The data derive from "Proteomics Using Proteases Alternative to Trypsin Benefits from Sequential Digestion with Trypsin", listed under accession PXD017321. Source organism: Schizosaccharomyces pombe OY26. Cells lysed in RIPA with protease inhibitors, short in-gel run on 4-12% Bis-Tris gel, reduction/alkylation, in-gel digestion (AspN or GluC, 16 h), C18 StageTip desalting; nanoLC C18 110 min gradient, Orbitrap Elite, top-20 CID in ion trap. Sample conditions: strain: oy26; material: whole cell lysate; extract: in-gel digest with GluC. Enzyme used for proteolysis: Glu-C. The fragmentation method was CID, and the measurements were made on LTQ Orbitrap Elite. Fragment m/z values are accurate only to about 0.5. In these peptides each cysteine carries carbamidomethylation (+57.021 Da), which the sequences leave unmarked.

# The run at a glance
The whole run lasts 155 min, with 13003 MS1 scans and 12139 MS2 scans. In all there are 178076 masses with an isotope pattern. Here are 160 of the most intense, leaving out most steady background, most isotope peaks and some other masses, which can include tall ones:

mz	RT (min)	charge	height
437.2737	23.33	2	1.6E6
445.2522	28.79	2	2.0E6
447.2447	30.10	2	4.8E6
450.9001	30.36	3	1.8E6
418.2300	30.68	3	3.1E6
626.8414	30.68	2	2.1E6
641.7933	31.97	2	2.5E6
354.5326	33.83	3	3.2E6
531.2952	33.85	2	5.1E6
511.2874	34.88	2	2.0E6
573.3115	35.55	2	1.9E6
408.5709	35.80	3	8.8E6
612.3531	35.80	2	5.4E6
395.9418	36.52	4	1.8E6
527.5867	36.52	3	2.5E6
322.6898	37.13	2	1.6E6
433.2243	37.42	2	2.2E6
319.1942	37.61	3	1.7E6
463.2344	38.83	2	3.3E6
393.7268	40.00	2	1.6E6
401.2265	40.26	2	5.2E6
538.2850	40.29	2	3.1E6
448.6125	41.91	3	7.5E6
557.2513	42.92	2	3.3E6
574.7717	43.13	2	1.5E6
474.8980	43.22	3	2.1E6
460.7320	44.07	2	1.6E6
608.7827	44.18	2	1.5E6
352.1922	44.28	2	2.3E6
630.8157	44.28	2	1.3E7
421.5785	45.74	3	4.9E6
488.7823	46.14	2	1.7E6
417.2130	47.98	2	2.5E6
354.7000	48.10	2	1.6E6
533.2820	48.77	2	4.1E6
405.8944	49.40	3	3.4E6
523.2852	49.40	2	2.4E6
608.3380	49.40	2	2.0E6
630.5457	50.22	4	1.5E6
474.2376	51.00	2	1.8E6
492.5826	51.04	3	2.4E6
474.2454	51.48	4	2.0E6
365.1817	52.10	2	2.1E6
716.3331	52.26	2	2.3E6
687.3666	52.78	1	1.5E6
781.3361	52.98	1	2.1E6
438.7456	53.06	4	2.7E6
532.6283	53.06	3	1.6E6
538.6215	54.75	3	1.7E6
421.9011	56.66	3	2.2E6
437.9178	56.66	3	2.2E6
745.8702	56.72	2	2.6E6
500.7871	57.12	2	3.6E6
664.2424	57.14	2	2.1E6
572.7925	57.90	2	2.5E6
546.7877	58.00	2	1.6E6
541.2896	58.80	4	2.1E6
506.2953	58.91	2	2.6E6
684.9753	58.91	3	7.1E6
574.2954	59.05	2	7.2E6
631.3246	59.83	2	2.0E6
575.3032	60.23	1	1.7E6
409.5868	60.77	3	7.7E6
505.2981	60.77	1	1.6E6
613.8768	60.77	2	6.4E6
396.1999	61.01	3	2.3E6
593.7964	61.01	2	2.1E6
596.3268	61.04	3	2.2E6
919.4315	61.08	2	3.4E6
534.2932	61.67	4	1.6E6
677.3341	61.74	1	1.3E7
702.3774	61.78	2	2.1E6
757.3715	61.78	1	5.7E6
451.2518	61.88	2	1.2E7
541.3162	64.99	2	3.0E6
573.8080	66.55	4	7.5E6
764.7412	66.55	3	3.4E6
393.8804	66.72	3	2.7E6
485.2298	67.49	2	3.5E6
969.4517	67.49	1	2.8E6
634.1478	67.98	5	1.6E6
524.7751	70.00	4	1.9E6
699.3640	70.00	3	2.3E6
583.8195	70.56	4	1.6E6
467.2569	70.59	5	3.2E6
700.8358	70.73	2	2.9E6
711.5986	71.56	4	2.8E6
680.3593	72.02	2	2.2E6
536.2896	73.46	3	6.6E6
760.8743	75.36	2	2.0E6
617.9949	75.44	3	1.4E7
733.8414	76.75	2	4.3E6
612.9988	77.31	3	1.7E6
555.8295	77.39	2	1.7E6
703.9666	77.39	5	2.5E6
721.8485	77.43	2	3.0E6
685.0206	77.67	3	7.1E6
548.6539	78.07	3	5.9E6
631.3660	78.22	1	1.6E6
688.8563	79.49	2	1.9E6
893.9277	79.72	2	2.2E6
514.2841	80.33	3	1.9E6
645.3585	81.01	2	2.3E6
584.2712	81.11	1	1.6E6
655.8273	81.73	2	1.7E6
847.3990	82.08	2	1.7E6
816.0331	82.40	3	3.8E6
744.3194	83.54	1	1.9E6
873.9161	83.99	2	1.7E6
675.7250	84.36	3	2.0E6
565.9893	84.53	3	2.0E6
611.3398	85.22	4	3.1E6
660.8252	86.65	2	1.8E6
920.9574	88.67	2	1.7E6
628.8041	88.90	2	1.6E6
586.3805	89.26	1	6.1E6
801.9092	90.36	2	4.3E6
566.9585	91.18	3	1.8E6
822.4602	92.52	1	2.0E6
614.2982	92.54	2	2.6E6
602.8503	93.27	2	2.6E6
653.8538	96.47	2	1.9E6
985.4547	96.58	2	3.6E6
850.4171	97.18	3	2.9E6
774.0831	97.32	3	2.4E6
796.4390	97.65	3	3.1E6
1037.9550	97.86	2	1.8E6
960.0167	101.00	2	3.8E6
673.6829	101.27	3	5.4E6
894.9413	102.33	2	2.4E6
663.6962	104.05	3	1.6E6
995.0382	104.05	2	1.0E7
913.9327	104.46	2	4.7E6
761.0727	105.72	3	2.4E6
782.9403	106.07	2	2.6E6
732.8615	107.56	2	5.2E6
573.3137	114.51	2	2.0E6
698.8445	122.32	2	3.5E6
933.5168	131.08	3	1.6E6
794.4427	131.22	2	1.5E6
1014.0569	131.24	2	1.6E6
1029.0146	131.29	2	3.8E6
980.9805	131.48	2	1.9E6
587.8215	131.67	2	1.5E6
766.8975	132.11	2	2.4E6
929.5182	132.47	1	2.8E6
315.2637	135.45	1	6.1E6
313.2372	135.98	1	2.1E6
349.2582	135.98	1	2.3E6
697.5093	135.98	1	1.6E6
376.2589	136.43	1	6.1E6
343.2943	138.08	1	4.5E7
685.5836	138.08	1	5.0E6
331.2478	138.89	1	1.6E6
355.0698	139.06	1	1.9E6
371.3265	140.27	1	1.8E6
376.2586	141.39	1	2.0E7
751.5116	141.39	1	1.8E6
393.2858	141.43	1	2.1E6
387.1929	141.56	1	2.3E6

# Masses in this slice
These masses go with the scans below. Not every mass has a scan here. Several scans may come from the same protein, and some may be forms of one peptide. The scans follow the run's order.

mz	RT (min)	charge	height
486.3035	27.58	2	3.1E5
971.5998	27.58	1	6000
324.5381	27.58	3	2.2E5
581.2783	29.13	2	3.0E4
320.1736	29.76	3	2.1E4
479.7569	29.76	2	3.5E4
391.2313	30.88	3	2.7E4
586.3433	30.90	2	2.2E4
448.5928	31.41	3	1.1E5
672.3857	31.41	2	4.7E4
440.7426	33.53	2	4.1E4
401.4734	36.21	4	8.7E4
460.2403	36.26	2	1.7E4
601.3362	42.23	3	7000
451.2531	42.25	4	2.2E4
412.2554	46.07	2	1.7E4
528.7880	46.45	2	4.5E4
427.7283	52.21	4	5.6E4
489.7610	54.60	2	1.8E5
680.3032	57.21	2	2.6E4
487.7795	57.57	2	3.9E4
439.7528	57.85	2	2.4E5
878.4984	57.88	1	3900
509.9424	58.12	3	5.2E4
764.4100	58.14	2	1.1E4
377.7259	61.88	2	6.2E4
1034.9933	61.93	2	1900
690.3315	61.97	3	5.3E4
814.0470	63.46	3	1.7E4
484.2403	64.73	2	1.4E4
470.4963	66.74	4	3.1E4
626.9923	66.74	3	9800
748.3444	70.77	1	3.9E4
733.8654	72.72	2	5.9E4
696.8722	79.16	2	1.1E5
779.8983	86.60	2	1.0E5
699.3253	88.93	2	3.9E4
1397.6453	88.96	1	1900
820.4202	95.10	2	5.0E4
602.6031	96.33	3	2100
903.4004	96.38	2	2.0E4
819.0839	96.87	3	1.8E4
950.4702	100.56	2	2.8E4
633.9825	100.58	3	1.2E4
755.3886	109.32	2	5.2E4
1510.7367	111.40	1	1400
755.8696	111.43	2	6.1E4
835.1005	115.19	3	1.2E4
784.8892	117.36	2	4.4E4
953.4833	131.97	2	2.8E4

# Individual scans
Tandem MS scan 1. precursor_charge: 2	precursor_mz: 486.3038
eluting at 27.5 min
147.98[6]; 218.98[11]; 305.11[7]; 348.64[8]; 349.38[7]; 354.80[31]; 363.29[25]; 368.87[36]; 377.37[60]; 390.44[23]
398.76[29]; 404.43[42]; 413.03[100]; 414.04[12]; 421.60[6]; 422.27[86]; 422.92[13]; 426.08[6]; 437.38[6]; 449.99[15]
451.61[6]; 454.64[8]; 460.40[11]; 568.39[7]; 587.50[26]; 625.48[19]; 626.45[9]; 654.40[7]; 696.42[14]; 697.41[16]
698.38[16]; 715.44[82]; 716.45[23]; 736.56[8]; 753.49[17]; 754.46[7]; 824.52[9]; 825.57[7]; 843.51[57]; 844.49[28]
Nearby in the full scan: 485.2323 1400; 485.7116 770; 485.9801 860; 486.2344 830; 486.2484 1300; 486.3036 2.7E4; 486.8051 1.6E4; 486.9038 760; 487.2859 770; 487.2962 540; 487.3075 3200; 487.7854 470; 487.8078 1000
Identified fragments: 147.98 y1; 218.98 y2; 349.38 y6-H2O^2+; 377.37 b6^2+; 413.03 b7^2+; 422.27 y7^2+; 587.50 y5; 654.40 b5; 697.41 y6-H2O; 698.38 y6-NH3; 715.44 y6; 716.45 y6 isotope; 736.56 b6-NH3; 753.49 b6; 754.46 b6 isotope; 824.52 b7; 843.51 y7; 844.49 y7 isotope
What it could be:
1) KKQRLVAE: 99%
Protein: Large ribosomal subunit protein eL8 (rpl8, O13672)

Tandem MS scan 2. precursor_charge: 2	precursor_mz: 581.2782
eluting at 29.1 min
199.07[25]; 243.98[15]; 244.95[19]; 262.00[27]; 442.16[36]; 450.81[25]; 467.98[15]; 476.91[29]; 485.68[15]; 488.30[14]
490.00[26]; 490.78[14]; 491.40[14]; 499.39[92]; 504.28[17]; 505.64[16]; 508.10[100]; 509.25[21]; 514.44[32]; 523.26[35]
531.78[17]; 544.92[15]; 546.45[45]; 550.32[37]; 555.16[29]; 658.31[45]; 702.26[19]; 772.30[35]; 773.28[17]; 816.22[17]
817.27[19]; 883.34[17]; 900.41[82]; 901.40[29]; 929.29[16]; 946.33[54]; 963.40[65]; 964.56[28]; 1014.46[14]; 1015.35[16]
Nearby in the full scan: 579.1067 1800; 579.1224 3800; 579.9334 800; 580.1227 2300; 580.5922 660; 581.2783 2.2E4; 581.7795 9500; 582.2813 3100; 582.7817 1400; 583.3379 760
Identified fragments: 199.07 b2; 243.98 y2-H2O; 244.95 y2-NH3; 262.00 y2; 442.16 b4; 450.81 b8^2+; 504.28 y4; 531.78 y9^2+; 658.31 b6; 702.26 y6-H2O; 772.30 b7; 773.28 b7 isotope; 883.34 b8-NH3; 900.41 b8; 901.40 b8 isotope; 946.33 y8-NH3; 963.40 y8; 964.56 y8 isotope; 1014.46 b9
What it could be:
1) VVSRTDNQNE: 99%
Protein: Protein hob1 (hob1, O74352)

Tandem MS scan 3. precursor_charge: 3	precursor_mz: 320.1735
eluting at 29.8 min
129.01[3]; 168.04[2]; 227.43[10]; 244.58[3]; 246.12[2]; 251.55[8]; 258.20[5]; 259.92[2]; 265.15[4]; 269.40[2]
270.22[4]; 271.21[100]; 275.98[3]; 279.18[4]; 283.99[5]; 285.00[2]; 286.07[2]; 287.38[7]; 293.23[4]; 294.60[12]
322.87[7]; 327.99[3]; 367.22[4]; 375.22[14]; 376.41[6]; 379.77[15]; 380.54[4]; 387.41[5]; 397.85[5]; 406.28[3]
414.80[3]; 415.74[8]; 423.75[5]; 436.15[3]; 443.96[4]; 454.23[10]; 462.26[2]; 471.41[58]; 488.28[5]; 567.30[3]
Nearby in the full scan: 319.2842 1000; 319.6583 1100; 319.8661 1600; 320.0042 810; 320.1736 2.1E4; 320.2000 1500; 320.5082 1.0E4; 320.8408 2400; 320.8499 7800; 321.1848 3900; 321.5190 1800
Identified fragments: 271.21 b7^3+; 375.22 y3; 454.23 b4-NH3; 471.41 b4; 488.28 y4
What it could be:
1) QGERLARE: 99%
Protein: Cell division control protein 42 homolog (cdc42, Q01112)

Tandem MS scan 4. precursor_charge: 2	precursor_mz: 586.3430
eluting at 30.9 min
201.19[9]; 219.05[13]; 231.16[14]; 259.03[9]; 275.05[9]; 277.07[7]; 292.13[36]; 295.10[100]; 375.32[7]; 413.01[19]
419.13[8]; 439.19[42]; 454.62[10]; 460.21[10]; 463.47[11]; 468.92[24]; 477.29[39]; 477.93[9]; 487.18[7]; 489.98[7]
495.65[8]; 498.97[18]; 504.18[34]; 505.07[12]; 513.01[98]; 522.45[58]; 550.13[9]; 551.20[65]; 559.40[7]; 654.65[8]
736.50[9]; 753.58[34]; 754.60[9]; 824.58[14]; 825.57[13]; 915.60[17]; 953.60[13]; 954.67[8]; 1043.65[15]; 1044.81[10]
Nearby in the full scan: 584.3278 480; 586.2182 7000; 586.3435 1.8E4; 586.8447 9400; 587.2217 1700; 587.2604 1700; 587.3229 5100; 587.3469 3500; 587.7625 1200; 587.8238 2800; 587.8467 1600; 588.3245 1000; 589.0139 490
Compared with scan 1, the neutral mass is about 200.08 Da heavier. Recurring here: scan 1's b5, b6, b7, b7^2+ and y2. Moved by the same mass, divided by the ion's charge: scan 1's b6^2+ to 477.29 (b8^2+ here), y6 to 915.60 (y8 here), y7 to 1043.65 (y9 here), y7^2+ to 522.45 (y9^2+ here).
Identified fragments: 219.05 y2; 413.01 b7^2+; 419.13 y4; 477.29 b8^2+; 513.01 b9^2+; 522.45 y9^2+; 654.65 b5; 736.50 b6-NH3; 753.58 b6; 754.60 b6 isotope; 824.58 b7; 915.60 y8; 953.60 b8; 954.67 b8 isotope; 1043.65 y9; 1044.81 y9 isotope
What it could be:
1) KKQRLVAEAE: 99%
Protein: Large ribosomal subunit protein eL8 (rpl8, O13672)

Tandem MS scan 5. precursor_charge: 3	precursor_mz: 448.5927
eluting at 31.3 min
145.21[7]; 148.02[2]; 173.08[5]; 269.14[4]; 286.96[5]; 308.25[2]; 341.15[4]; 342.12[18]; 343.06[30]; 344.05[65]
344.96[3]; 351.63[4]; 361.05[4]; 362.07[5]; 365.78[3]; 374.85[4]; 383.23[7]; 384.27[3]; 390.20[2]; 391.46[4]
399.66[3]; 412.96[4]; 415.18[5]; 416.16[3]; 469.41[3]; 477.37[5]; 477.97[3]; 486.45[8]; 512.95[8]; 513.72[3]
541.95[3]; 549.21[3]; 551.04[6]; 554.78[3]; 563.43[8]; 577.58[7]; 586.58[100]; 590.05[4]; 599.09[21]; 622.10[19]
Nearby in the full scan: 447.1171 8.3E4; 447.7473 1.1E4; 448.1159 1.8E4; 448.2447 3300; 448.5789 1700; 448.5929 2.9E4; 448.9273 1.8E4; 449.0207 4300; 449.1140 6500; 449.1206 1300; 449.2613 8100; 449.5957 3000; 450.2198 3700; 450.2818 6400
Identified fragments: 148.02 y1; 173.08 b2; 343.06 b9^3+; 486.45 y8^2+; 586.58 y10^2+; 599.09 b11^2+; 622.10 y11^2+
What it could be:
1) TAAEKKQRLVAE: 99%
Protein: Large ribosomal subunit protein eL8 (rpl8, O13672)

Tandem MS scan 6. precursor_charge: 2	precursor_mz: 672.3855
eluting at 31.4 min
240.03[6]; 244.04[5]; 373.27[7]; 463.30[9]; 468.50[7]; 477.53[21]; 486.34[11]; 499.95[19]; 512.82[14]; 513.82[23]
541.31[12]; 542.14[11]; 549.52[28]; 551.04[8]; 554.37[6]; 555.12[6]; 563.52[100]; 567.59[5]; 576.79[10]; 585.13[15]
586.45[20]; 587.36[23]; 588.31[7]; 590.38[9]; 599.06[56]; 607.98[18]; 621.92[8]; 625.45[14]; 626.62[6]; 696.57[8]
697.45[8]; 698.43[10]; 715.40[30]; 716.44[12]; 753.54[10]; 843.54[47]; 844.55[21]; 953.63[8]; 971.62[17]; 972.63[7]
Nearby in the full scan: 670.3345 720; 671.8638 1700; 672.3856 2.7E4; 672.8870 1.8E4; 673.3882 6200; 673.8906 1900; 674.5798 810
The same neutral mass as scan 5, at another charge and at about the same time. Shared peaks include that scan's b11^2+, y8^2+, y10^2+ and y11^2+.
Identified fragments: 244.04 b3; 373.27 b4; 477.53 y8-H2O^2+; 486.34 y8^2+; 513.82 b9^2+; 551.04 y9^2+; 563.52 b10^2+; 586.45 y10^2+; 587.36 y5; 588.31 y5 isotope; 599.06 b11^2+; 621.92 y11^2+; 697.45 y6-H2O; 698.43 y6-NH3; 715.40 y6; 716.44 y6 isotope; 843.54 y7; 844.55 y7 isotope; 953.63 y8-H2O; 971.62 y8; 972.63 y8 isotope
What it could be:
1) TAAEKKQRLVAE: 99%
Protein: Large ribosomal subunit protein eL8 (rpl8, O13672)

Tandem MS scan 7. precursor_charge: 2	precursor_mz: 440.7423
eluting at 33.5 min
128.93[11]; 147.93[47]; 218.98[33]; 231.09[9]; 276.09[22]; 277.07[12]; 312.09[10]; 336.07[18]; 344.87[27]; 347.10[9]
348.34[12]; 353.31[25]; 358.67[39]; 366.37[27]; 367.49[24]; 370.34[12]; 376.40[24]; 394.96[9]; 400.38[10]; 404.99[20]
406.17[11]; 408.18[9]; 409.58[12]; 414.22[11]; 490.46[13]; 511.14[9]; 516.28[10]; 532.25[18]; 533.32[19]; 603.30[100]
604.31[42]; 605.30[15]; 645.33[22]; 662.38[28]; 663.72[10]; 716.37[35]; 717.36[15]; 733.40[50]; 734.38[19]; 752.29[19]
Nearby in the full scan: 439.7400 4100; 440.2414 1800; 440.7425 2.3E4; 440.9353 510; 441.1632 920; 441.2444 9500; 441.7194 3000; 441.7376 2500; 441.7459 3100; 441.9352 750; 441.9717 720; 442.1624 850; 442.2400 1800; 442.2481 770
Identified fragments: 147.93 y1; 218.98 y2; 348.34 y3; 353.31 b3-NH3; 370.34 b3; 511.14 y4; 516.28 b4-NH3; 533.32 b4; 645.33 b5-NH3; 662.38 b5; 716.37 b6-NH3; 717.36 b6-NH3 isotope; 733.40 b6; 734.38 b6 isotope; 752.29 y6
What it could be:
1) KKLYEAE: 99%
Protein: Protein hob1 (hob1, O74352)

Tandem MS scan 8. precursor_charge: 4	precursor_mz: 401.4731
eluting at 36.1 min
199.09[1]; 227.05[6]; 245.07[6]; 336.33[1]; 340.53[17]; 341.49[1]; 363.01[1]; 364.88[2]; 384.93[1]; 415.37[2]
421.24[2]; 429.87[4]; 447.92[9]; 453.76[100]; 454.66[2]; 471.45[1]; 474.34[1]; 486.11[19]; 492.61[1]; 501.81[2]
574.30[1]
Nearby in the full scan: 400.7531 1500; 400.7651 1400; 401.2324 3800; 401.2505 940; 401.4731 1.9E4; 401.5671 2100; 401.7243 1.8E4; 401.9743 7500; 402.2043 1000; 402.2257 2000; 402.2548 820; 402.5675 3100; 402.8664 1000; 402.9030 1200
Identified fragments: no assignments
What it could be: unidentified

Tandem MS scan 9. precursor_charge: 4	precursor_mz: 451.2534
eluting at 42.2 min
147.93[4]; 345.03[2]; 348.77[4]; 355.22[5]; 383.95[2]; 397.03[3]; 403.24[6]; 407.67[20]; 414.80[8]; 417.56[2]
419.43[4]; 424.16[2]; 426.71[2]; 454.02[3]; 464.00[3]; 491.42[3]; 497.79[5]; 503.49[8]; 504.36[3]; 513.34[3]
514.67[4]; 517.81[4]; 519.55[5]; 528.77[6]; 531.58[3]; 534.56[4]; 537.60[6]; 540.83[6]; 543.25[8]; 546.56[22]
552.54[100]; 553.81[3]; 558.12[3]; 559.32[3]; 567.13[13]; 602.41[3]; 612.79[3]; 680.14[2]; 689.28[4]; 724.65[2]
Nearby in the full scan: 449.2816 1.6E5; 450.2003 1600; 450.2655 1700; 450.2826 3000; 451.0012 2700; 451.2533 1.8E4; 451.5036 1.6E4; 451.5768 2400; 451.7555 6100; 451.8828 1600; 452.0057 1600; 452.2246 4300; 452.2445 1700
Identified fragments: 147.93 y1; 355.22 b3; 503.49 b14^3+; 517.81 b10^2+; 546.56 b15-H2O^3+; 552.54 b15^3+; 553.81 y9^2+
What it could be:
1) RVVAGGRPLKDKETFE: 99%
Protein: Probable electron transfer flavoprotein subunit alpha, mitochondrial (SPAC27D7.06, P78790)

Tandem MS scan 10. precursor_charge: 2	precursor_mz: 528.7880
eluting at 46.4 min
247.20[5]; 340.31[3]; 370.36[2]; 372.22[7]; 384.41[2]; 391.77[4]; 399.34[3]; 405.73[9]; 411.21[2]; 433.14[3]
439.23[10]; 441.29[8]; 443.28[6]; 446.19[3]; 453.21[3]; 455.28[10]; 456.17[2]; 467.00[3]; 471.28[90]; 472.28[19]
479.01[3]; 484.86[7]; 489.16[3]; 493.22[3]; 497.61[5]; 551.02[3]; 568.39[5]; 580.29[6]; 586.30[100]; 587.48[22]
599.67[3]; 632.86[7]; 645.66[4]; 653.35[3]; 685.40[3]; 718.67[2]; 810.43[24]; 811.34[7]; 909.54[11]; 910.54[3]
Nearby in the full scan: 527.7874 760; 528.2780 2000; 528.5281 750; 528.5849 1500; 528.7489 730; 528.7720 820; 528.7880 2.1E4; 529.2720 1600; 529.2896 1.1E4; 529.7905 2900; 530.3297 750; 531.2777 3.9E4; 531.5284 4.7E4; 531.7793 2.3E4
Identified fragments: 247.20 y2; 372.22 b4; 405.73 b10^2+; 443.28 a5; 453.21 b5-H2O; 455.28 b11^2+; 471.28 b5; 472.28 b5 isotope; 489.16 y6; 568.39 b6; 586.30 y7; 587.48 y7 isotope; 685.40 y8; 810.43 b10; 811.34 b10 isotope; 909.54 b11; 910.54 b11 isotope
What it could be:
1) SGKVVPGGGAVE: 99%
Protein: T-complex protein 1 subunit alpha (cct1, O94501)

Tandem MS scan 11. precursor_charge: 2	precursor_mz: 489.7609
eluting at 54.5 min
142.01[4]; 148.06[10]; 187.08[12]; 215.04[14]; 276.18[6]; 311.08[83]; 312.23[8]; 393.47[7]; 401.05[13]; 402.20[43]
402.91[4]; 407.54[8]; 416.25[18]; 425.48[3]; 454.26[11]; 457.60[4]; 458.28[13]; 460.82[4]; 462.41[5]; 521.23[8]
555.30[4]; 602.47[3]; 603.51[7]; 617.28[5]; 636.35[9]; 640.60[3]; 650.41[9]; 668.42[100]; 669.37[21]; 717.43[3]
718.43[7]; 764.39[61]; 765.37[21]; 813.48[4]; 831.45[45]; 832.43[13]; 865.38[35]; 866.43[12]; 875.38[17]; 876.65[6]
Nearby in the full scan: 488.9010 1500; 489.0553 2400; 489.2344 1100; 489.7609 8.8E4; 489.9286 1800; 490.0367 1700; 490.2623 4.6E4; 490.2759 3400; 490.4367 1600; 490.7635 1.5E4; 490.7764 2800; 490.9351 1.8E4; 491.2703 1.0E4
Identified fragments: 148.06 y1; 187.08 a2; 215.04 b2; 311.08 y2; 416.25 b7^2+; 458.28 b4; 521.23 y4; 555.30 b5; 636.35 y5; 650.41 b6-H2O; 668.42 b6; 669.37 b6 isotope; 764.39 y6; 765.37 y6 isotope; 813.48 b7-H2O; 831.45 b7; 832.43 b7 isotope; 865.38 y7; 866.43 y7 isotope
What it could be:
1) ITKDPIYE: 99%
Protein: Protein hob1 (hob1, O74352)

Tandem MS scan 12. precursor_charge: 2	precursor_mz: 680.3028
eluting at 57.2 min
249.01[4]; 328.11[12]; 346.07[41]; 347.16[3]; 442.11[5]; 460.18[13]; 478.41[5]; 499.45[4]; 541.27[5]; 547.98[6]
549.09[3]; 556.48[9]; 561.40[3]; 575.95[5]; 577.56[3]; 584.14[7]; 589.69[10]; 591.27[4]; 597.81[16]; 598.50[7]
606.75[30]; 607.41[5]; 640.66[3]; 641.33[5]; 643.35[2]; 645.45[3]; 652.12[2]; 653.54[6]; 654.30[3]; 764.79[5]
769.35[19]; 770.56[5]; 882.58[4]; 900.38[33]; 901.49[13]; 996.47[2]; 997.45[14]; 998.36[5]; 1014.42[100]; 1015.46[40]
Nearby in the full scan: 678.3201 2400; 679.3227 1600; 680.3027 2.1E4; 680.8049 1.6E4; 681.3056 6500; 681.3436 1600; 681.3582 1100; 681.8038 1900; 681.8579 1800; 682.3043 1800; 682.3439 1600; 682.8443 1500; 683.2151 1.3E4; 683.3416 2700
Identified fragments: 249.01 y2; 328.11 y3-H2O; 346.07 y3; 460.18 y4 or b4-H2O; 556.48 b9^2+; 591.27 y5; 597.81 b10-H2O^2+; 606.75 b10^2+; 641.33 b5; 769.35 b6; 900.38 b7; 901.49 b7 isotope; 996.47 b8-H2O; 997.45 b8-NH3; 998.36 b8-NH3 isotope; 1014.42 b8; 1015.46 b8 isotope
What it could be:
1) GYTRYQMNPTE: 99%
Protein: tRNA (guanine(26)-N(2))-dimethyltransferase (trm1, Q9P804)

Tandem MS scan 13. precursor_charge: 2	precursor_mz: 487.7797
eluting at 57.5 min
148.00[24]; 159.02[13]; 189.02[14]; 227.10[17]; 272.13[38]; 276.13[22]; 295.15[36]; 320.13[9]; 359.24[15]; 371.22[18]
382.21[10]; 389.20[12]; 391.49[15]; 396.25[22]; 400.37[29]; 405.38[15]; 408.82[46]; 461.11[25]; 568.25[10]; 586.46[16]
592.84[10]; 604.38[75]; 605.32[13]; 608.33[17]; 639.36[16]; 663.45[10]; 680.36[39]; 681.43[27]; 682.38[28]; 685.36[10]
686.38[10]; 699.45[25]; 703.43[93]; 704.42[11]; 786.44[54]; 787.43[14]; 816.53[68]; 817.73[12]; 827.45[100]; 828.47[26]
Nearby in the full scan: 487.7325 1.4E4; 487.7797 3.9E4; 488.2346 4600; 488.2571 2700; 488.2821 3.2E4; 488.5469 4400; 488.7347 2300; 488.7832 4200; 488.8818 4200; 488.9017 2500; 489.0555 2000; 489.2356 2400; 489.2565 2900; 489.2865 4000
Identified fragments: 148.00 y1; 159.02 b2; 272.13 b3; 276.13 y2; 371.22 b4; 389.20 y3; 408.82 y7^2+; 568.25 b6-H2O; 604.38 y5; 605.32 y5 isotope; 682.38 b7-NH3; 685.36 y6-H2O; 686.38 y6-NH3; 699.45 b7; 703.43 y6; 704.42 y6 isotope; 816.53 y7; 827.45 b8; 828.47 b8 isotope
What it could be:
1) SAIVNTLKE: 99%
Protein: Uncharacterized oxidoreductase C736.13 (SPCC736.13, O74959)

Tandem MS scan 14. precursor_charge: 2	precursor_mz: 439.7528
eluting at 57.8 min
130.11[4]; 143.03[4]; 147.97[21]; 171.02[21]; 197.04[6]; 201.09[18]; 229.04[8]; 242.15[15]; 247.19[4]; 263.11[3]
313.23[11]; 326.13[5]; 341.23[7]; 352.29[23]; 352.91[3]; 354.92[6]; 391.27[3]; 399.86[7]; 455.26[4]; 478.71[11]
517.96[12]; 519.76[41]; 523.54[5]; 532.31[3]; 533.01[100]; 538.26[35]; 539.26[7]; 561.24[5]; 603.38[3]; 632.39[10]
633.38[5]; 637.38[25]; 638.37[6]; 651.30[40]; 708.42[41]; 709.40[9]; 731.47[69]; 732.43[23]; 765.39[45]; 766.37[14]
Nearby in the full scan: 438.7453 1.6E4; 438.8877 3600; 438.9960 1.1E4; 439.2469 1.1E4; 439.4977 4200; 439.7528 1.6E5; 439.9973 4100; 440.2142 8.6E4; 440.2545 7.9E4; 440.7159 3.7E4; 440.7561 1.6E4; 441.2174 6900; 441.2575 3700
Identified fragments: 130.11 y1-H2O; 143.03 a2; 147.97 y1; 171.02 b2; 229.04 y2-H2O; 242.15 b3; 247.19 y2; 313.23 a4; 341.23 b4; 354.92 y6^2+; 538.26 y4; 539.26 y4 isotope; 632.39 b6; 633.38 b6 isotope; 637.38 y5; 638.37 y5 isotope; 708.42 y6; 709.40 y6 isotope; 731.47 b7; 732.43 b7 isotope; 765.39 y7; 766.37 y7 isotope
What it could be:
1) LGAVKYVE: 99%
Protein: Cell division control protein 42 homolog (cdc42, Q01112)

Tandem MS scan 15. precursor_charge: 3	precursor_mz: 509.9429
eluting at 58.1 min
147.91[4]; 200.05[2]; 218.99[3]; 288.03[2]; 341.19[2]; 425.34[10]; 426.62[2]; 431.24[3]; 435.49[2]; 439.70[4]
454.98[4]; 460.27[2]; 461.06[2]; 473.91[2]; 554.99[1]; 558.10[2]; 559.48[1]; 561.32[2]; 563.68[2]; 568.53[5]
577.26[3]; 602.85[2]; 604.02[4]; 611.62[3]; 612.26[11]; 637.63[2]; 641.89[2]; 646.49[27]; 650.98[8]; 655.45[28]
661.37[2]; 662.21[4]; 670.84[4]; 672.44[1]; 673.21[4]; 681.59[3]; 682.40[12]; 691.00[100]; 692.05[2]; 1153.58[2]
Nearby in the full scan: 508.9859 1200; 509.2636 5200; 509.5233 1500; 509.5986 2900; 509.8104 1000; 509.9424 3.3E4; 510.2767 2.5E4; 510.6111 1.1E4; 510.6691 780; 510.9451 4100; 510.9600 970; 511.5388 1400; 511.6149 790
Identified fragments: 147.91 y1; 200.05 a2; 218.99 y2; 341.19 b3; 568.53 b10^2+; 612.26 b11^2+; 641.89 y12-H2O^2+; 646.49 b12-H2O^2+; 650.98 y12^2+; 655.45 b12^2+; 691.00 b13^2+
What it could be:
1) NIIKNARPDLSSAE: 90%
Protein: Probable electron transfer flavoprotein subunit alpha, mitochondrial (SPAC27D7.06, P78790)

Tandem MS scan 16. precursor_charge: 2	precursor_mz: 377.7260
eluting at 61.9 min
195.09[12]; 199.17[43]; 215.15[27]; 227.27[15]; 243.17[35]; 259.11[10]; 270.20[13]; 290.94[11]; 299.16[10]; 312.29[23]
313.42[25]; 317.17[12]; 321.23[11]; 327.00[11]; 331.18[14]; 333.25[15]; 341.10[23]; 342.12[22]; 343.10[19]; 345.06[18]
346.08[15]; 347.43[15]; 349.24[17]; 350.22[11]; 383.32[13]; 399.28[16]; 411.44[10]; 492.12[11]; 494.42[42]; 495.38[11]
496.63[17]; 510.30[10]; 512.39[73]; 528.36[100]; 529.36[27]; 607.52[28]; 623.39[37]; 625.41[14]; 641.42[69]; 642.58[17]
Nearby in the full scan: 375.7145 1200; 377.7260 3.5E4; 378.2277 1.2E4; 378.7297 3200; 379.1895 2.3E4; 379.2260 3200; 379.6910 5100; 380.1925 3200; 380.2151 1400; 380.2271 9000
Identified fragments: no assignments
What it could be: unassigned

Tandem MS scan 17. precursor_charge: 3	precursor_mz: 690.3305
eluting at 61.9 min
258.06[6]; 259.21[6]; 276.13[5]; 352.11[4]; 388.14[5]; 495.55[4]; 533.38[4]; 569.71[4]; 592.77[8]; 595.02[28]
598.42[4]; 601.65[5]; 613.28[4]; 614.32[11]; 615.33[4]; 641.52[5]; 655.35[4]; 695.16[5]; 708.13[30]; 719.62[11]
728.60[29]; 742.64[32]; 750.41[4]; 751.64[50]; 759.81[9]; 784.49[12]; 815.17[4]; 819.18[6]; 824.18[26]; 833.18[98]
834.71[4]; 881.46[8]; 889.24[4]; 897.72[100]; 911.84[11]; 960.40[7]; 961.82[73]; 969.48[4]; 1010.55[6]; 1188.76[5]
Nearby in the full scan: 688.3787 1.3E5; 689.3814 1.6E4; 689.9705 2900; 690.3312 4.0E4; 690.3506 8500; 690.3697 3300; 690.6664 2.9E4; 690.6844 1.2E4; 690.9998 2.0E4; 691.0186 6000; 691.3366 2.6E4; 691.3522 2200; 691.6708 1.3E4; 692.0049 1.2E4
Identified fragments: 276.13 y2; 352.11 b6^2+; 595.02 b11^2+; 655.35 y5; 708.13 b13^2+; 742.64 b14-H2O^2+ or b7-NH3; 751.64 b14^2+; 759.81 b7; 784.49 y6 or y14^2+; 824.18 b15-H2O^2+ or y15-H2O^2+; 833.18 y15^2+ or b15^2+; 881.46 y7; 961.82 b17^2+; 1188.76 b11
What it could be:
1) IYKPISGRASDPESYEQE: 99%
Protein: Protein hob1 (hob1, O74352)

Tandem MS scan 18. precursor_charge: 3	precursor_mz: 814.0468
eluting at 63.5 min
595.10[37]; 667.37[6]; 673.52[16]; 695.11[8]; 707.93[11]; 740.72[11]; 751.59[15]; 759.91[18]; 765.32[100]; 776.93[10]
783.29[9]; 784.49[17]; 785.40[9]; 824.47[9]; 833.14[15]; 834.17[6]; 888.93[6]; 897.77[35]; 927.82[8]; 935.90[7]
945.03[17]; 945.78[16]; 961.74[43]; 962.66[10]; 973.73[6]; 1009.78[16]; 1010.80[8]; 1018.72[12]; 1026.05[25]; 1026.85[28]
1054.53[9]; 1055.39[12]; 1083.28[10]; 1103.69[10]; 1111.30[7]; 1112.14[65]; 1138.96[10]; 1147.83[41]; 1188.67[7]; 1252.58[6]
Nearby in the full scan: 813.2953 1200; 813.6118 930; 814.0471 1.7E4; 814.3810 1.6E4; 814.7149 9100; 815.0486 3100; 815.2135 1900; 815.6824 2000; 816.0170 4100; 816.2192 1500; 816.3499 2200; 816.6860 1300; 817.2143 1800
Against scan 17, the neutral mass is about 371.15 Da heavier. The peaks in common include that scan's b7, b11^2+, b14^2+ and b17^2+.
Identified fragments: 595.10 b11^2+; 751.59 b14^2+; 759.91 b7; 765.32 b21^3+; 888.93 b16-H2O^2+; 897.77 b16^2+; 961.74 b17^2+; 1009.78 y9-NH3 or y19-H2O^2+; 1018.72 y19^2+
What it could be:
1) IYKPISGRASDPESYEQEGNAE: 90%
Protein: Protein hob1 (hob1, O74352)

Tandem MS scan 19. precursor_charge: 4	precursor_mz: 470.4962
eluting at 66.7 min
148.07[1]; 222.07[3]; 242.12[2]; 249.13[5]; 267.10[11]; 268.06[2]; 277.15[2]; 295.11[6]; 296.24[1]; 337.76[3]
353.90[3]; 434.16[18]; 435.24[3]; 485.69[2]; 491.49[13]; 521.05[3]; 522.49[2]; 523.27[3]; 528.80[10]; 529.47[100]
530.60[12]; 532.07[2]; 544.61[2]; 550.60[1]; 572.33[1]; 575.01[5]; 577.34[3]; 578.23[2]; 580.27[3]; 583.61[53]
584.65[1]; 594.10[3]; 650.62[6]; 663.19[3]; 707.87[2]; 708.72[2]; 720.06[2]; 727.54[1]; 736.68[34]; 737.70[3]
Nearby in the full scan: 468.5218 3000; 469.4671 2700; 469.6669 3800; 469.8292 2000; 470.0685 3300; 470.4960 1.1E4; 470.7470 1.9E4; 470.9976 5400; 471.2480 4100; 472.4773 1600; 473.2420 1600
Identified fragments: 267.10 a2; 295.11 b2; 337.76 y5^2+; 434.16 y11^3+; 491.49 y13^3+; 580.27 b5; 583.61 y15^3+; 650.62 y11^2+; 707.87 y12^2+; 736.68 y13^2+
What it could be:
1) MYIGDLKPGTEERLKE: 99%
Protein: Probable cytochrome b5 1 (SPBC29A10.16c, O94391)

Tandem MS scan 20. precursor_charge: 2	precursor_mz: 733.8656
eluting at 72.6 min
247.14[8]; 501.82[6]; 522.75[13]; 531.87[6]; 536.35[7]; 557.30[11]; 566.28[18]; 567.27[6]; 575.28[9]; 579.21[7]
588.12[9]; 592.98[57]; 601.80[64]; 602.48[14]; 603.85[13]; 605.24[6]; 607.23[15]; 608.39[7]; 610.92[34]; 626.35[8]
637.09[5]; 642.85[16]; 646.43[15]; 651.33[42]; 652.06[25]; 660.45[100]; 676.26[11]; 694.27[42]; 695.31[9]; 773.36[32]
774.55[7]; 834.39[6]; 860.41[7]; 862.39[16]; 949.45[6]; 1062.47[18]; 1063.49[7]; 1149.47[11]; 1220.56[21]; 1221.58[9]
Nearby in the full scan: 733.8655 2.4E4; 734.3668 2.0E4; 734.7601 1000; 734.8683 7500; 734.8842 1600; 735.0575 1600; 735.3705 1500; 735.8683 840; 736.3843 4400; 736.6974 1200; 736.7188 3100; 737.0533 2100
Identified fragments: 247.14 y2; 531.87 b11^2+; 575.28 b12^2+; 579.21 a6; 605.24 y6; 607.23 b6; 608.39 b6 isotope; 610.92 b13^2+; 660.45 b14^2+; 676.26 y7; 694.27 b7; 695.31 b7 isotope; 773.36 y8; 774.55 y8 isotope; 834.39 a9; 860.41 y9; 862.39 b9; 949.45 b10; 1062.47 b11; 1063.49 b11 isotope; 1149.47 b12; 1220.56 b13; 1221.58 b13 isotope
What it could be:
1) HQGGNLSPASLSAVE: 99%
Protein: Probable electron transfer flavoprotein subunit alpha, mitochondrial (SPAC27D7.06, P78790)

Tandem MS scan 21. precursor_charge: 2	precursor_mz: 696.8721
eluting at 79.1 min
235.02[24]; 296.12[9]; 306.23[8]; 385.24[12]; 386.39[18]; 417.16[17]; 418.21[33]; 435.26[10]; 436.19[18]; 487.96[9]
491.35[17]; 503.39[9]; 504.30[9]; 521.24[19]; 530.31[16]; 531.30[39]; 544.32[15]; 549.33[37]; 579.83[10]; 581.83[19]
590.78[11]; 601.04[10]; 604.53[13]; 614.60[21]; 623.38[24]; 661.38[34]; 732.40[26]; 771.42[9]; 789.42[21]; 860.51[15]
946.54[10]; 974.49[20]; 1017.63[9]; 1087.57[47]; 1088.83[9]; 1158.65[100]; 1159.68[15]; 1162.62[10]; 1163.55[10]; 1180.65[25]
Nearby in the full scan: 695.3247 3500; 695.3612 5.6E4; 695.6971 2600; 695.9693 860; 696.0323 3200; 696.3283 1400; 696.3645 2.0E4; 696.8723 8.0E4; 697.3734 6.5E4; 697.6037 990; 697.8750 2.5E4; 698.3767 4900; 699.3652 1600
Identified fragments: 235.02 y2; 306.23 y3; 487.96 b8^2+; 491.35 b4; 590.78 y10^2+; 604.53 b5; 623.38 b11^2+; 661.38 y6; 732.40 b6; 771.42 y7-H2O; 789.42 y7; 860.51 b7; 974.49 b8; 1017.63 y9; 1087.57 b9; 1158.65 b10; 1159.68 b10 isotope; 1162.62 y10-H2O; 1163.55 y10-NH3; 1180.65 y10
What it could be:
1) IVYDLQKNLASE: 99%
Protein: Protein hob1 (hob1, O74352)

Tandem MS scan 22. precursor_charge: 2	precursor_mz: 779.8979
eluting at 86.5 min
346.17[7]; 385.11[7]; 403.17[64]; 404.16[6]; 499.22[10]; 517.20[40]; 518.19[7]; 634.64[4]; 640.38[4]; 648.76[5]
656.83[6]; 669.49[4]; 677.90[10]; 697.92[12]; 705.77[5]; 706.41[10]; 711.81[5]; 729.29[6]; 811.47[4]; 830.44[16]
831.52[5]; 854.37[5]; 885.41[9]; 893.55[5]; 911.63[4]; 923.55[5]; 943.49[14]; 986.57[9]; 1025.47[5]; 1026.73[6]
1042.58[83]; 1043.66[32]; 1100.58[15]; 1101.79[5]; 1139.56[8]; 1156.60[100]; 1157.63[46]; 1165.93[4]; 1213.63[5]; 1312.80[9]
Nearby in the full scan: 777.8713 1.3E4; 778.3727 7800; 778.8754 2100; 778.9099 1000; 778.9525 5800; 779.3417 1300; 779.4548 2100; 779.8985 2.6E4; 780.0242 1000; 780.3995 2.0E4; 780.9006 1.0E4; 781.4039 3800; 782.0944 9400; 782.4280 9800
Identified fragments: 346.17 b3; 385.11 y4-H2O; 403.17 y4; 404.16 y4 isotope; 499.22 y5-H2O; 517.20 y5; 518.19 y5 isotope; 656.83 y12^2+; 677.90 b12^2+; 706.41 b13^2+; 729.29 y7; 830.44 b7; 831.52 b7 isotope; 885.41 y8; 943.49 b8; 986.57 y9; 1025.47 b9-NH3; 1042.58 b9; 1043.66 b9 isotope; 1100.58 y10; 1139.56 b10-NH3; 1156.60 b10; 1157.63 b10 isotope; 1213.63 y11; 1312.80 y12
What it could be:
1) MDVINTRIVNPTGE: 99%
Protein: Protein hob1 (hob1, O74352)

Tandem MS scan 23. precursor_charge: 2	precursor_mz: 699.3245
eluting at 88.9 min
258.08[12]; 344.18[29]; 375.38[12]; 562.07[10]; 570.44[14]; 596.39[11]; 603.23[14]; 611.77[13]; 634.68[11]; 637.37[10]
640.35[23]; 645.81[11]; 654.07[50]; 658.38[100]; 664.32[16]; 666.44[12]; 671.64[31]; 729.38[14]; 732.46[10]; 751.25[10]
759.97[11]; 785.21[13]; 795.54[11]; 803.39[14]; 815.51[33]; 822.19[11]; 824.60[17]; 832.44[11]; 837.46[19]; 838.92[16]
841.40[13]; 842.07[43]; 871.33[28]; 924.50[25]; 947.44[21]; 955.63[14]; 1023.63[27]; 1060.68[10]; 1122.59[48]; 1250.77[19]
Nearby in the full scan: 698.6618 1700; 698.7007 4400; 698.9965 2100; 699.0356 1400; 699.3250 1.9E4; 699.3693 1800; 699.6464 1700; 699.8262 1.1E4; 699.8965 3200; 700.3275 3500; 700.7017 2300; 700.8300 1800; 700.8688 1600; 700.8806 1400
Identified fragments: 258.08 y2-H2O; 375.38 y3; 603.23 y5; 666.44 b7; 732.46 y6; 795.54 b8; 803.39 y7; 924.50 b9; 947.44 y9; 1023.63 b10; 1060.68 y10; 1122.59 b11; 1250.77 b12
What it could be:
1) SSYLGSAEEVVQE: 99%
Protein: T-complex protein 1 subunit alpha (cct1, O94501)

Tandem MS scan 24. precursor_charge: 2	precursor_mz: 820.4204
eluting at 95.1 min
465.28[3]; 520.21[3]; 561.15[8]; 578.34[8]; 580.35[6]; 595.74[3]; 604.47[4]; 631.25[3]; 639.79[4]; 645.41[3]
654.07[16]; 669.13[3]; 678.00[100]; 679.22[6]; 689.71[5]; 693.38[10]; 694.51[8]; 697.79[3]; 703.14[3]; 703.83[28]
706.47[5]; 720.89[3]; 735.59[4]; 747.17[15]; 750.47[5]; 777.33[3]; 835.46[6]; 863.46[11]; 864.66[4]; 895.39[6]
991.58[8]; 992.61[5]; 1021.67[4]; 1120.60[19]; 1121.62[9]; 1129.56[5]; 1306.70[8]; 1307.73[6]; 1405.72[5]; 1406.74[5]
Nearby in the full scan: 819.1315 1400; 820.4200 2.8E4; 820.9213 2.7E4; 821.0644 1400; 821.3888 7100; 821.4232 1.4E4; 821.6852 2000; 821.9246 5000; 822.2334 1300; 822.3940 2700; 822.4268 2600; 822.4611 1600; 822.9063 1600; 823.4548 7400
Identified fragments: 520.21 y4; 561.15 b11^2+; 580.35 a6; 631.25 y5-H2O; 654.07 b12^2+; 678.00 y12^2+; 735.59 y13^2+; 747.17 b14^2+; 750.47 b8; 777.33 y6; 835.46 a9; 863.46 b9; 991.58 b10; 992.61 b10 isotope; 1120.60 b11; 1121.62 b11 isotope; 1129.56 y10; 1306.70 b12; 1307.73 b12 isotope; 1405.72 b13
What it could be:
1) GIDPKPAALQEWVSE: 99%
Protein: Probable electron transfer flavoprotein subunit alpha, mitochondrial (SPAC27D7.06, P78790)

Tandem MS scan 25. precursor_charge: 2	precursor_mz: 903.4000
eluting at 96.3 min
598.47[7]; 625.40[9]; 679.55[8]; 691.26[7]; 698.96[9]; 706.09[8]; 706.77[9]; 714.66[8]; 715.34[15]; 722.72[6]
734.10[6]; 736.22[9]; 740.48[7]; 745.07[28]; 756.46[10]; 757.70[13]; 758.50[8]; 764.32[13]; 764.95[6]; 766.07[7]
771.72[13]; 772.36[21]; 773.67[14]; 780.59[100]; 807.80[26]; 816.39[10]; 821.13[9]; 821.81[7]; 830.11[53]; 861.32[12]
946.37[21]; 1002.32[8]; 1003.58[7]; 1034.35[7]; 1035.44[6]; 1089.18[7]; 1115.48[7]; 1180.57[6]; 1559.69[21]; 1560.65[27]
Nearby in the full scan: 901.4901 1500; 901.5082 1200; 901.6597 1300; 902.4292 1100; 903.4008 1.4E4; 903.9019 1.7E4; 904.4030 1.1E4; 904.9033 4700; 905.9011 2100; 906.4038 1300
Identified fragments: 691.26 b6; 745.07 b13^2+; 772.36 y7; 780.59 b14^2+; 830.11 b15^2+; 1002.32 y9; 1034.35 b9; 1115.48 y10; 1559.69 b14
What it could be:
1) AMMEDLLDDPDKNAVE: 90%
Protein: Uncharacterized ABC transporter ATP-binding protein C825.01 (SPCC825.01, Q9USH9)

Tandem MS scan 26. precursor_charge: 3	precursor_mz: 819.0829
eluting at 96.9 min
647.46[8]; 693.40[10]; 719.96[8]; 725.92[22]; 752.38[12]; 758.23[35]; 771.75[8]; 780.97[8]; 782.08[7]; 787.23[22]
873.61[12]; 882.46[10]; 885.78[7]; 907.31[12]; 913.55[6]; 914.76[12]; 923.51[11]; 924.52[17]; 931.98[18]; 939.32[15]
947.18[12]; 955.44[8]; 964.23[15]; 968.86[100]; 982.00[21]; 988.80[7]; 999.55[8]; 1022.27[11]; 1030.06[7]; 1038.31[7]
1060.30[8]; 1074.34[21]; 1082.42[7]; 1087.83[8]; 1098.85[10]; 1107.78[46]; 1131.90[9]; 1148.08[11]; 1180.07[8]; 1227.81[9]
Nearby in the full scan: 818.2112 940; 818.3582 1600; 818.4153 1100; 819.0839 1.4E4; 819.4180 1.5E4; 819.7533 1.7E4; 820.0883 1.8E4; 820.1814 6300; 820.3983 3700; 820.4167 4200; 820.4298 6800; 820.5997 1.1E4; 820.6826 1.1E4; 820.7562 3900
Identified fragments: no assignments
What it could be: no confident match

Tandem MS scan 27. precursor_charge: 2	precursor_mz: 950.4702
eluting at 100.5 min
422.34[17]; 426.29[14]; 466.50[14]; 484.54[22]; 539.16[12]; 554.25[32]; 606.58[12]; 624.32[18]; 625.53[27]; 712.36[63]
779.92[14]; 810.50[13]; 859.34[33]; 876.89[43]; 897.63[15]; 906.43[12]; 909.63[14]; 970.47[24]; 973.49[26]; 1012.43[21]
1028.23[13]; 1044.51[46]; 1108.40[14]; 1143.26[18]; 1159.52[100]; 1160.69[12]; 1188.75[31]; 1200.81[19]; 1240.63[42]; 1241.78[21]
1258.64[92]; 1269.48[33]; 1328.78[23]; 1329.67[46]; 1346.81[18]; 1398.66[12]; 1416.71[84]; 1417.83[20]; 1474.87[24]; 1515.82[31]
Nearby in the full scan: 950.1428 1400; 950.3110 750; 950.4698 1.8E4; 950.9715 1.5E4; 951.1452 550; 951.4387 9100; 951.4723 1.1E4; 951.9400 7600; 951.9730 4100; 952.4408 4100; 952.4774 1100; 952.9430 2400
Identified fragments: 426.29 y3; 466.50 b5-H2O; 484.54 b5; 554.25 y4; 624.32 b7-H2O; 625.53 y5 or b7-NH3; 712.36 y6; 859.34 y7; 909.63 b10-H2O; 973.49 y8; 1044.51 y9; 1159.52 y10; 1160.69 y10 isotope; 1188.75 b12; 1258.64 y11; 1328.78 b14-H2O; 1329.67 y12; 1346.81 b14; 1398.66 y13-H2O; 1416.71 y13; 1417.83 y13 isotope; 1474.87 b15; 1515.82 y14
What it could be:
1) LASIVSAVDANFSAKYDE: 99%
Protein: Large ribosomal subunit protein eL8 (rpl8, O13672)

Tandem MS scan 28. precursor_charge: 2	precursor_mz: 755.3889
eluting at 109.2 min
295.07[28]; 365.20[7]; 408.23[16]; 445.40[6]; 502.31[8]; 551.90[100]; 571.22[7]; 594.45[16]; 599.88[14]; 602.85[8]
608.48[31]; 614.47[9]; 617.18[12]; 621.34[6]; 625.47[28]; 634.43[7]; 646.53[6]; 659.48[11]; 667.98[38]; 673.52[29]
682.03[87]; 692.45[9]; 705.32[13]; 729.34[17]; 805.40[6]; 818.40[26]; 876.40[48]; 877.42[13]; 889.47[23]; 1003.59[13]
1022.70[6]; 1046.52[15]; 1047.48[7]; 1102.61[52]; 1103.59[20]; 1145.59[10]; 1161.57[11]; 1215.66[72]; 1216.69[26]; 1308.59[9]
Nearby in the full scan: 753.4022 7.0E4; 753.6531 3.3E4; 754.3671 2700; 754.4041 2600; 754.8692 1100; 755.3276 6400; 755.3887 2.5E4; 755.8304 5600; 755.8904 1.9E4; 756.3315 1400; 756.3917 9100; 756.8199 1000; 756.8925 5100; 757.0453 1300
Identified fragments: 295.07 y2; 365.20 b3; 408.23 y3; 502.31 b9^2+; 551.90 b10^2+; 608.48 b11^2+; 621.34 y5; 682.03 b12^2+; 692.45 y6; 705.32 b6; 805.40 y7; 818.40 b7; 889.47 b8; 1003.59 b9; 1102.61 b10; 1103.59 b10 isotope; 1145.59 y10; 1215.66 b11; 1216.69 b11 isotope
What it could be:
1) HNIPDQIANVLFE: 99%
Protein: Probable electron transfer flavoprotein subunit alpha, mitochondrial (SPAC27D7.06, P78790)

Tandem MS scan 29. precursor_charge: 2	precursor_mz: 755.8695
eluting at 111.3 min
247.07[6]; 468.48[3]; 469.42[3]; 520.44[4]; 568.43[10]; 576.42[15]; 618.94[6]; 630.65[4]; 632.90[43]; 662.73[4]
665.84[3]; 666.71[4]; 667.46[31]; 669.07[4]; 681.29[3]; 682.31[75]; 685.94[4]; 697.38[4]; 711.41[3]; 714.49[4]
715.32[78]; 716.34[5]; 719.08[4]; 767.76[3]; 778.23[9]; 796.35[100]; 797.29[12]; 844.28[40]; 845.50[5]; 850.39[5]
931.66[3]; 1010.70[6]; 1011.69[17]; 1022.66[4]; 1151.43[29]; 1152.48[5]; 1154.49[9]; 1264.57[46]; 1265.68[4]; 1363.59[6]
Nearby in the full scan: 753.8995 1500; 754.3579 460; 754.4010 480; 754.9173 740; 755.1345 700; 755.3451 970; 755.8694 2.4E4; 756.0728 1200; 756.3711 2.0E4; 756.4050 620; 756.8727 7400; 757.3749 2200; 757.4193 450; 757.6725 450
Identified fragments: 247.07 y2; 576.42 b9^2+; 632.90 b10^2+ or y10-H2O^2+; 667.46 b5; 682.31 b11^2+ or y11-H2O^2+; 697.38 y6-H2O; 715.32 y6; 716.34 y6 isotope; 778.23 b6-H2O; 796.35 b6; 797.29 b6 isotope; 844.28 y7; 1151.43 b9; 1152.48 b9 isotope; 1154.49 y9; 1264.57 b10; 1265.68 b10 isotope
What it could be:
1) [Acetyl]-SVKYFEPEEIVE: 99%
Protein: Probable cytochrome b5 1 (SPBC29A10.16c, O94391)

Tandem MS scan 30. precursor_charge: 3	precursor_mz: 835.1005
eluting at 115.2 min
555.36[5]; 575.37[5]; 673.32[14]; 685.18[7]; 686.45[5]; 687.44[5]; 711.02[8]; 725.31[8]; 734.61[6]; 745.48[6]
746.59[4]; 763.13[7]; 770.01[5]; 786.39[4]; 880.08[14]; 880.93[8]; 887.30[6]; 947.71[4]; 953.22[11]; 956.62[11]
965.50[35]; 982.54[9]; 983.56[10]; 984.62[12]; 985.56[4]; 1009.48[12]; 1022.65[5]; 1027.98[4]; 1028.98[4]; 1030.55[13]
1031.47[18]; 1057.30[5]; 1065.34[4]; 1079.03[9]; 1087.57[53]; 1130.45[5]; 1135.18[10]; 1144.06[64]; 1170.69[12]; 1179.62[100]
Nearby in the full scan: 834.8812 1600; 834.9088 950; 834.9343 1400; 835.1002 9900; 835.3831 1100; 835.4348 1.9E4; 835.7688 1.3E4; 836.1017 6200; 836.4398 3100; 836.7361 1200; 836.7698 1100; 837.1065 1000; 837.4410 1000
Identified fragments: no assignments
What it could be: no peptide assigned

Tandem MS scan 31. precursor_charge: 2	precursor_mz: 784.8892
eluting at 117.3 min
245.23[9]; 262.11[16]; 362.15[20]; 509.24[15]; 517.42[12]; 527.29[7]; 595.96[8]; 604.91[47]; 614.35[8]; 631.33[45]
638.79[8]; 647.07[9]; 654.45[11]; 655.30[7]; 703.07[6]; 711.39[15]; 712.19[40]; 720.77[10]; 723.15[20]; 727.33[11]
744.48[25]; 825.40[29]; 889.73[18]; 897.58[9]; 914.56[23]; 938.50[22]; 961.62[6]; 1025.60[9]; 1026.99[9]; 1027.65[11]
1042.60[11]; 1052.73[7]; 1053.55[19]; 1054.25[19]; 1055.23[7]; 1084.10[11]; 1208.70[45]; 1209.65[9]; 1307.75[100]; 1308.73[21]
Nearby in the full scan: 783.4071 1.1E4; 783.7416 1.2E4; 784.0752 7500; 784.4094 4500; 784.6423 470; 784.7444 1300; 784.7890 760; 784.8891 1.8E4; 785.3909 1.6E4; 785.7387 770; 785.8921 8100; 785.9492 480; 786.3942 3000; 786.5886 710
Identified fragments: 262.11 y2; 362.15 b3-H2O; 509.24 b4-H2O; 517.42 y4; 527.29 b4; 604.91 b10^2+; 614.35 y5-NH3; 631.33 y5; 638.79 y11^2+; 654.45 b11^2+; 655.30 b5; 711.39 b12^2+ or y12-H2O^2+; 712.19 b6; 727.33 y6-NH3; 744.48 y6; 825.40 b7; 897.58 y8-NH3; 914.56 y8; 938.50 b8; 1025.60 y9-NH3; 1042.60 y9; 1052.73 b9; 1208.70 b10; 1209.65 b10 isotope; 1307.75 b11; 1308.73 b11 isotope
What it could be:
1) [Acetyl]-SYSFQGLLNRVNE: 99%
Protein: Uncharacterized oxidoreductase C736.13 (SPCC736.13, O74959)

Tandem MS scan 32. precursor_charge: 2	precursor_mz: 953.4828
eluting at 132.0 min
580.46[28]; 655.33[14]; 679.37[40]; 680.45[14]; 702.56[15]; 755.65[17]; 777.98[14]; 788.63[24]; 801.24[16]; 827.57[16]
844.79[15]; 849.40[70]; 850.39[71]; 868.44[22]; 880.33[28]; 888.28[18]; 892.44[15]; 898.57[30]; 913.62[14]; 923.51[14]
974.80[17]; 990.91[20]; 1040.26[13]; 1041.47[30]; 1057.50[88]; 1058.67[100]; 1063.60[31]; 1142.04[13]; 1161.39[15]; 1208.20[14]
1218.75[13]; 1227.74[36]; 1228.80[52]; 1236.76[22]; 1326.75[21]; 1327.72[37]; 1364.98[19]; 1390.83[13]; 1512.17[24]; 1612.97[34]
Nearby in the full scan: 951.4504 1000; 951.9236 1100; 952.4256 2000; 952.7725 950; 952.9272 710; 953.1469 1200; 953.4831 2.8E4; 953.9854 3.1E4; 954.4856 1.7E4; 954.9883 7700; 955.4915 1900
Identified fragments: 580.46 y5; 679.37 y6; 680.45 y6 isotope; 849.40 y8; 1057.50 b10; 1063.60 y10; 1227.74 b12; 1326.75 b13
What it could be:
1) NAPIFQTADVGIVGDLFE: 60%
2) anything else: 40%
Protein: Probable electron transfer flavoprotein subunit alpha, mitochondrial (SPAC27D7.06, P78790), if the peptide is right

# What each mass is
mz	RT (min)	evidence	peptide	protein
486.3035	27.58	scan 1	KKQRLVAE	rpl8
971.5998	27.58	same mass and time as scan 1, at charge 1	KKQRLVAE	rpl8
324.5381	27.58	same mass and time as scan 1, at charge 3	KKQRLVAE	rpl8
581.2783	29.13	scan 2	VVSRTDNQNE	hob1
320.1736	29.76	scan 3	QGERLARE	cdc42
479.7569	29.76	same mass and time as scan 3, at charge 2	QGERLARE	cdc42
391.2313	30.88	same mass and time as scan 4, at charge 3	KKQRLVAEAE	rpl8
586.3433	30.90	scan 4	KKQRLVAEAE	rpl8
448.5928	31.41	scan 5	TAAEKKQRLVAE	rpl8
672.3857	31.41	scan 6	TAAEKKQRLVAE	rpl8
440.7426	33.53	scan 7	KKLYEAE	hob1
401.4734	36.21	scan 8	not assigned	-
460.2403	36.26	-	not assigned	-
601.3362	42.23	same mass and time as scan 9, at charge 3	RVVAGGRPLKDKETFE	SPAC27D7.06
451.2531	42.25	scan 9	RVVAGGRPLKDKETFE	SPAC27D7.06
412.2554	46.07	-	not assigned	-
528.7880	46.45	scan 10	SGKVVPGGGAVE	cct1
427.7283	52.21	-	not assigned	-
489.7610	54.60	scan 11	ITKDPIYE	hob1
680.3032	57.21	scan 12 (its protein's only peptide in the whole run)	GYTRYQMNPTE	trm1 (rests on one peptide)
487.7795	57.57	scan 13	SAIVNTLKE	SPCC736.13
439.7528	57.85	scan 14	LGAVKYVE	cdc42
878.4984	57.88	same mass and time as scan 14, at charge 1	LGAVKYVE	cdc42
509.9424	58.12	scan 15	NIIKNARPDLSSAE	SPAC27D7.06
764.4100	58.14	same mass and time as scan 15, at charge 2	NIIKNARPDLSSAE	SPAC27D7.06
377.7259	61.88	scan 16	not assigned	-
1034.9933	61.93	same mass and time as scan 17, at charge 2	IYKPISGRASDPESYEQE	hob1
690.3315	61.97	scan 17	IYKPISGRASDPESYEQE	hob1
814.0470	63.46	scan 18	IYKPISGRASDPESYEQEGNAE	hob1
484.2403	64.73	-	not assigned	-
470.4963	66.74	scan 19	MYIGDLKPGTEERLKE	SPBC29A10.16c
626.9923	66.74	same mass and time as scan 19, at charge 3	MYIGDLKPGTEERLKE	SPBC29A10.16c
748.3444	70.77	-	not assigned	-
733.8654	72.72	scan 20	HQGGNLSPASLSAVE	SPAC27D7.06
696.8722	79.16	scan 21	IVYDLQKNLASE	hob1
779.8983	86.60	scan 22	MDVINTRIVNPTGE	hob1
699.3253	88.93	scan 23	SSYLGSAEEVVQE	cct1
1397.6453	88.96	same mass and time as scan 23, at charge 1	SSYLGSAEEVVQE	cct1
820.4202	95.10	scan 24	GIDPKPAALQEWVSE	SPAC27D7.06
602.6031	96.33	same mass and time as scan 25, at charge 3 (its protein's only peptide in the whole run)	AMMEDLLDDPDKNAVE	SPCC825.01 (rests on one peptide)
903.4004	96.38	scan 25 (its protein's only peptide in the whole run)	AMMEDLLDDPDKNAVE	SPCC825.01 (rests on one peptide)
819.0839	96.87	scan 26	not assigned	-
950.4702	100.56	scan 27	LASIVSAVDANFSAKYDE	rpl8
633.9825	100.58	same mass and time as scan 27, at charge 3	LASIVSAVDANFSAKYDE	rpl8
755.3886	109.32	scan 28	HNIPDQIANVLFE	SPAC27D7.06
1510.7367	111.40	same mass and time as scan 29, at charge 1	[Acetyl]-SVKYFEPEEIVE	SPBC29A10.16c
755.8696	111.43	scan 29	[Acetyl]-SVKYFEPEEIVE	SPBC29A10.16c
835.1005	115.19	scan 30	not assigned	-
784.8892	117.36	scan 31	[Acetyl]-SYSFQGLLNRVNE	SPCC736.13
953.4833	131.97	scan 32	NAPIFQTADVGIVGDLFE (uncertain)	SPAC27D7.06, if the peptide is right

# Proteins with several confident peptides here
- Scans 1, 4, 5, 6 and 27: 4 peptides of Large ribosomal subunit protein eL8 (rpl8, O13672). These scans cover residues 101-114 and 211-228 of its 259 residues.
- Scans 2, 7, 11, 17, 18, 21 and 22: 7 peptides of Protein hob1 (hob1, O74352). These scans cover residues 26-33, 77-98, 109-134, 178-184 and 436-445 of its 466 residues.
- Scans 3 and 14: 2 peptides of Cell division control protein 42 homolog (cdc42, Q01112). These scans cover residues 141-156 of its 192 residues.
- Scans 9, 15, 20, 24 and 28: 5 peptides of Probable electron transfer flavoprotein subunit alpha, mitochondrial (SPAC27D7.06, P78790). These scans cover residues 36-50, 95-107 and 198-242 of its 341 residues. Scan 32 may belong here too.
- Scans 10 and 23: 2 peptides of T-complex protein 1 subunit alpha (cct1, O94501). These scans cover residues 347-359 and 410-421 of its 556 residues.
- Scans 13 and 31: 2 peptides of Uncharacterized oxidoreductase C736.13 (SPCC736.13, O74959). These scans cover residues 2-23 of its 339 residues.
- Scans 19 and 29: 2 peptides of Probable cytochrome b5 1 (SPBC29A10.16c, O94391). These scans cover residues 2-13 and 73-88 of its 124 residues.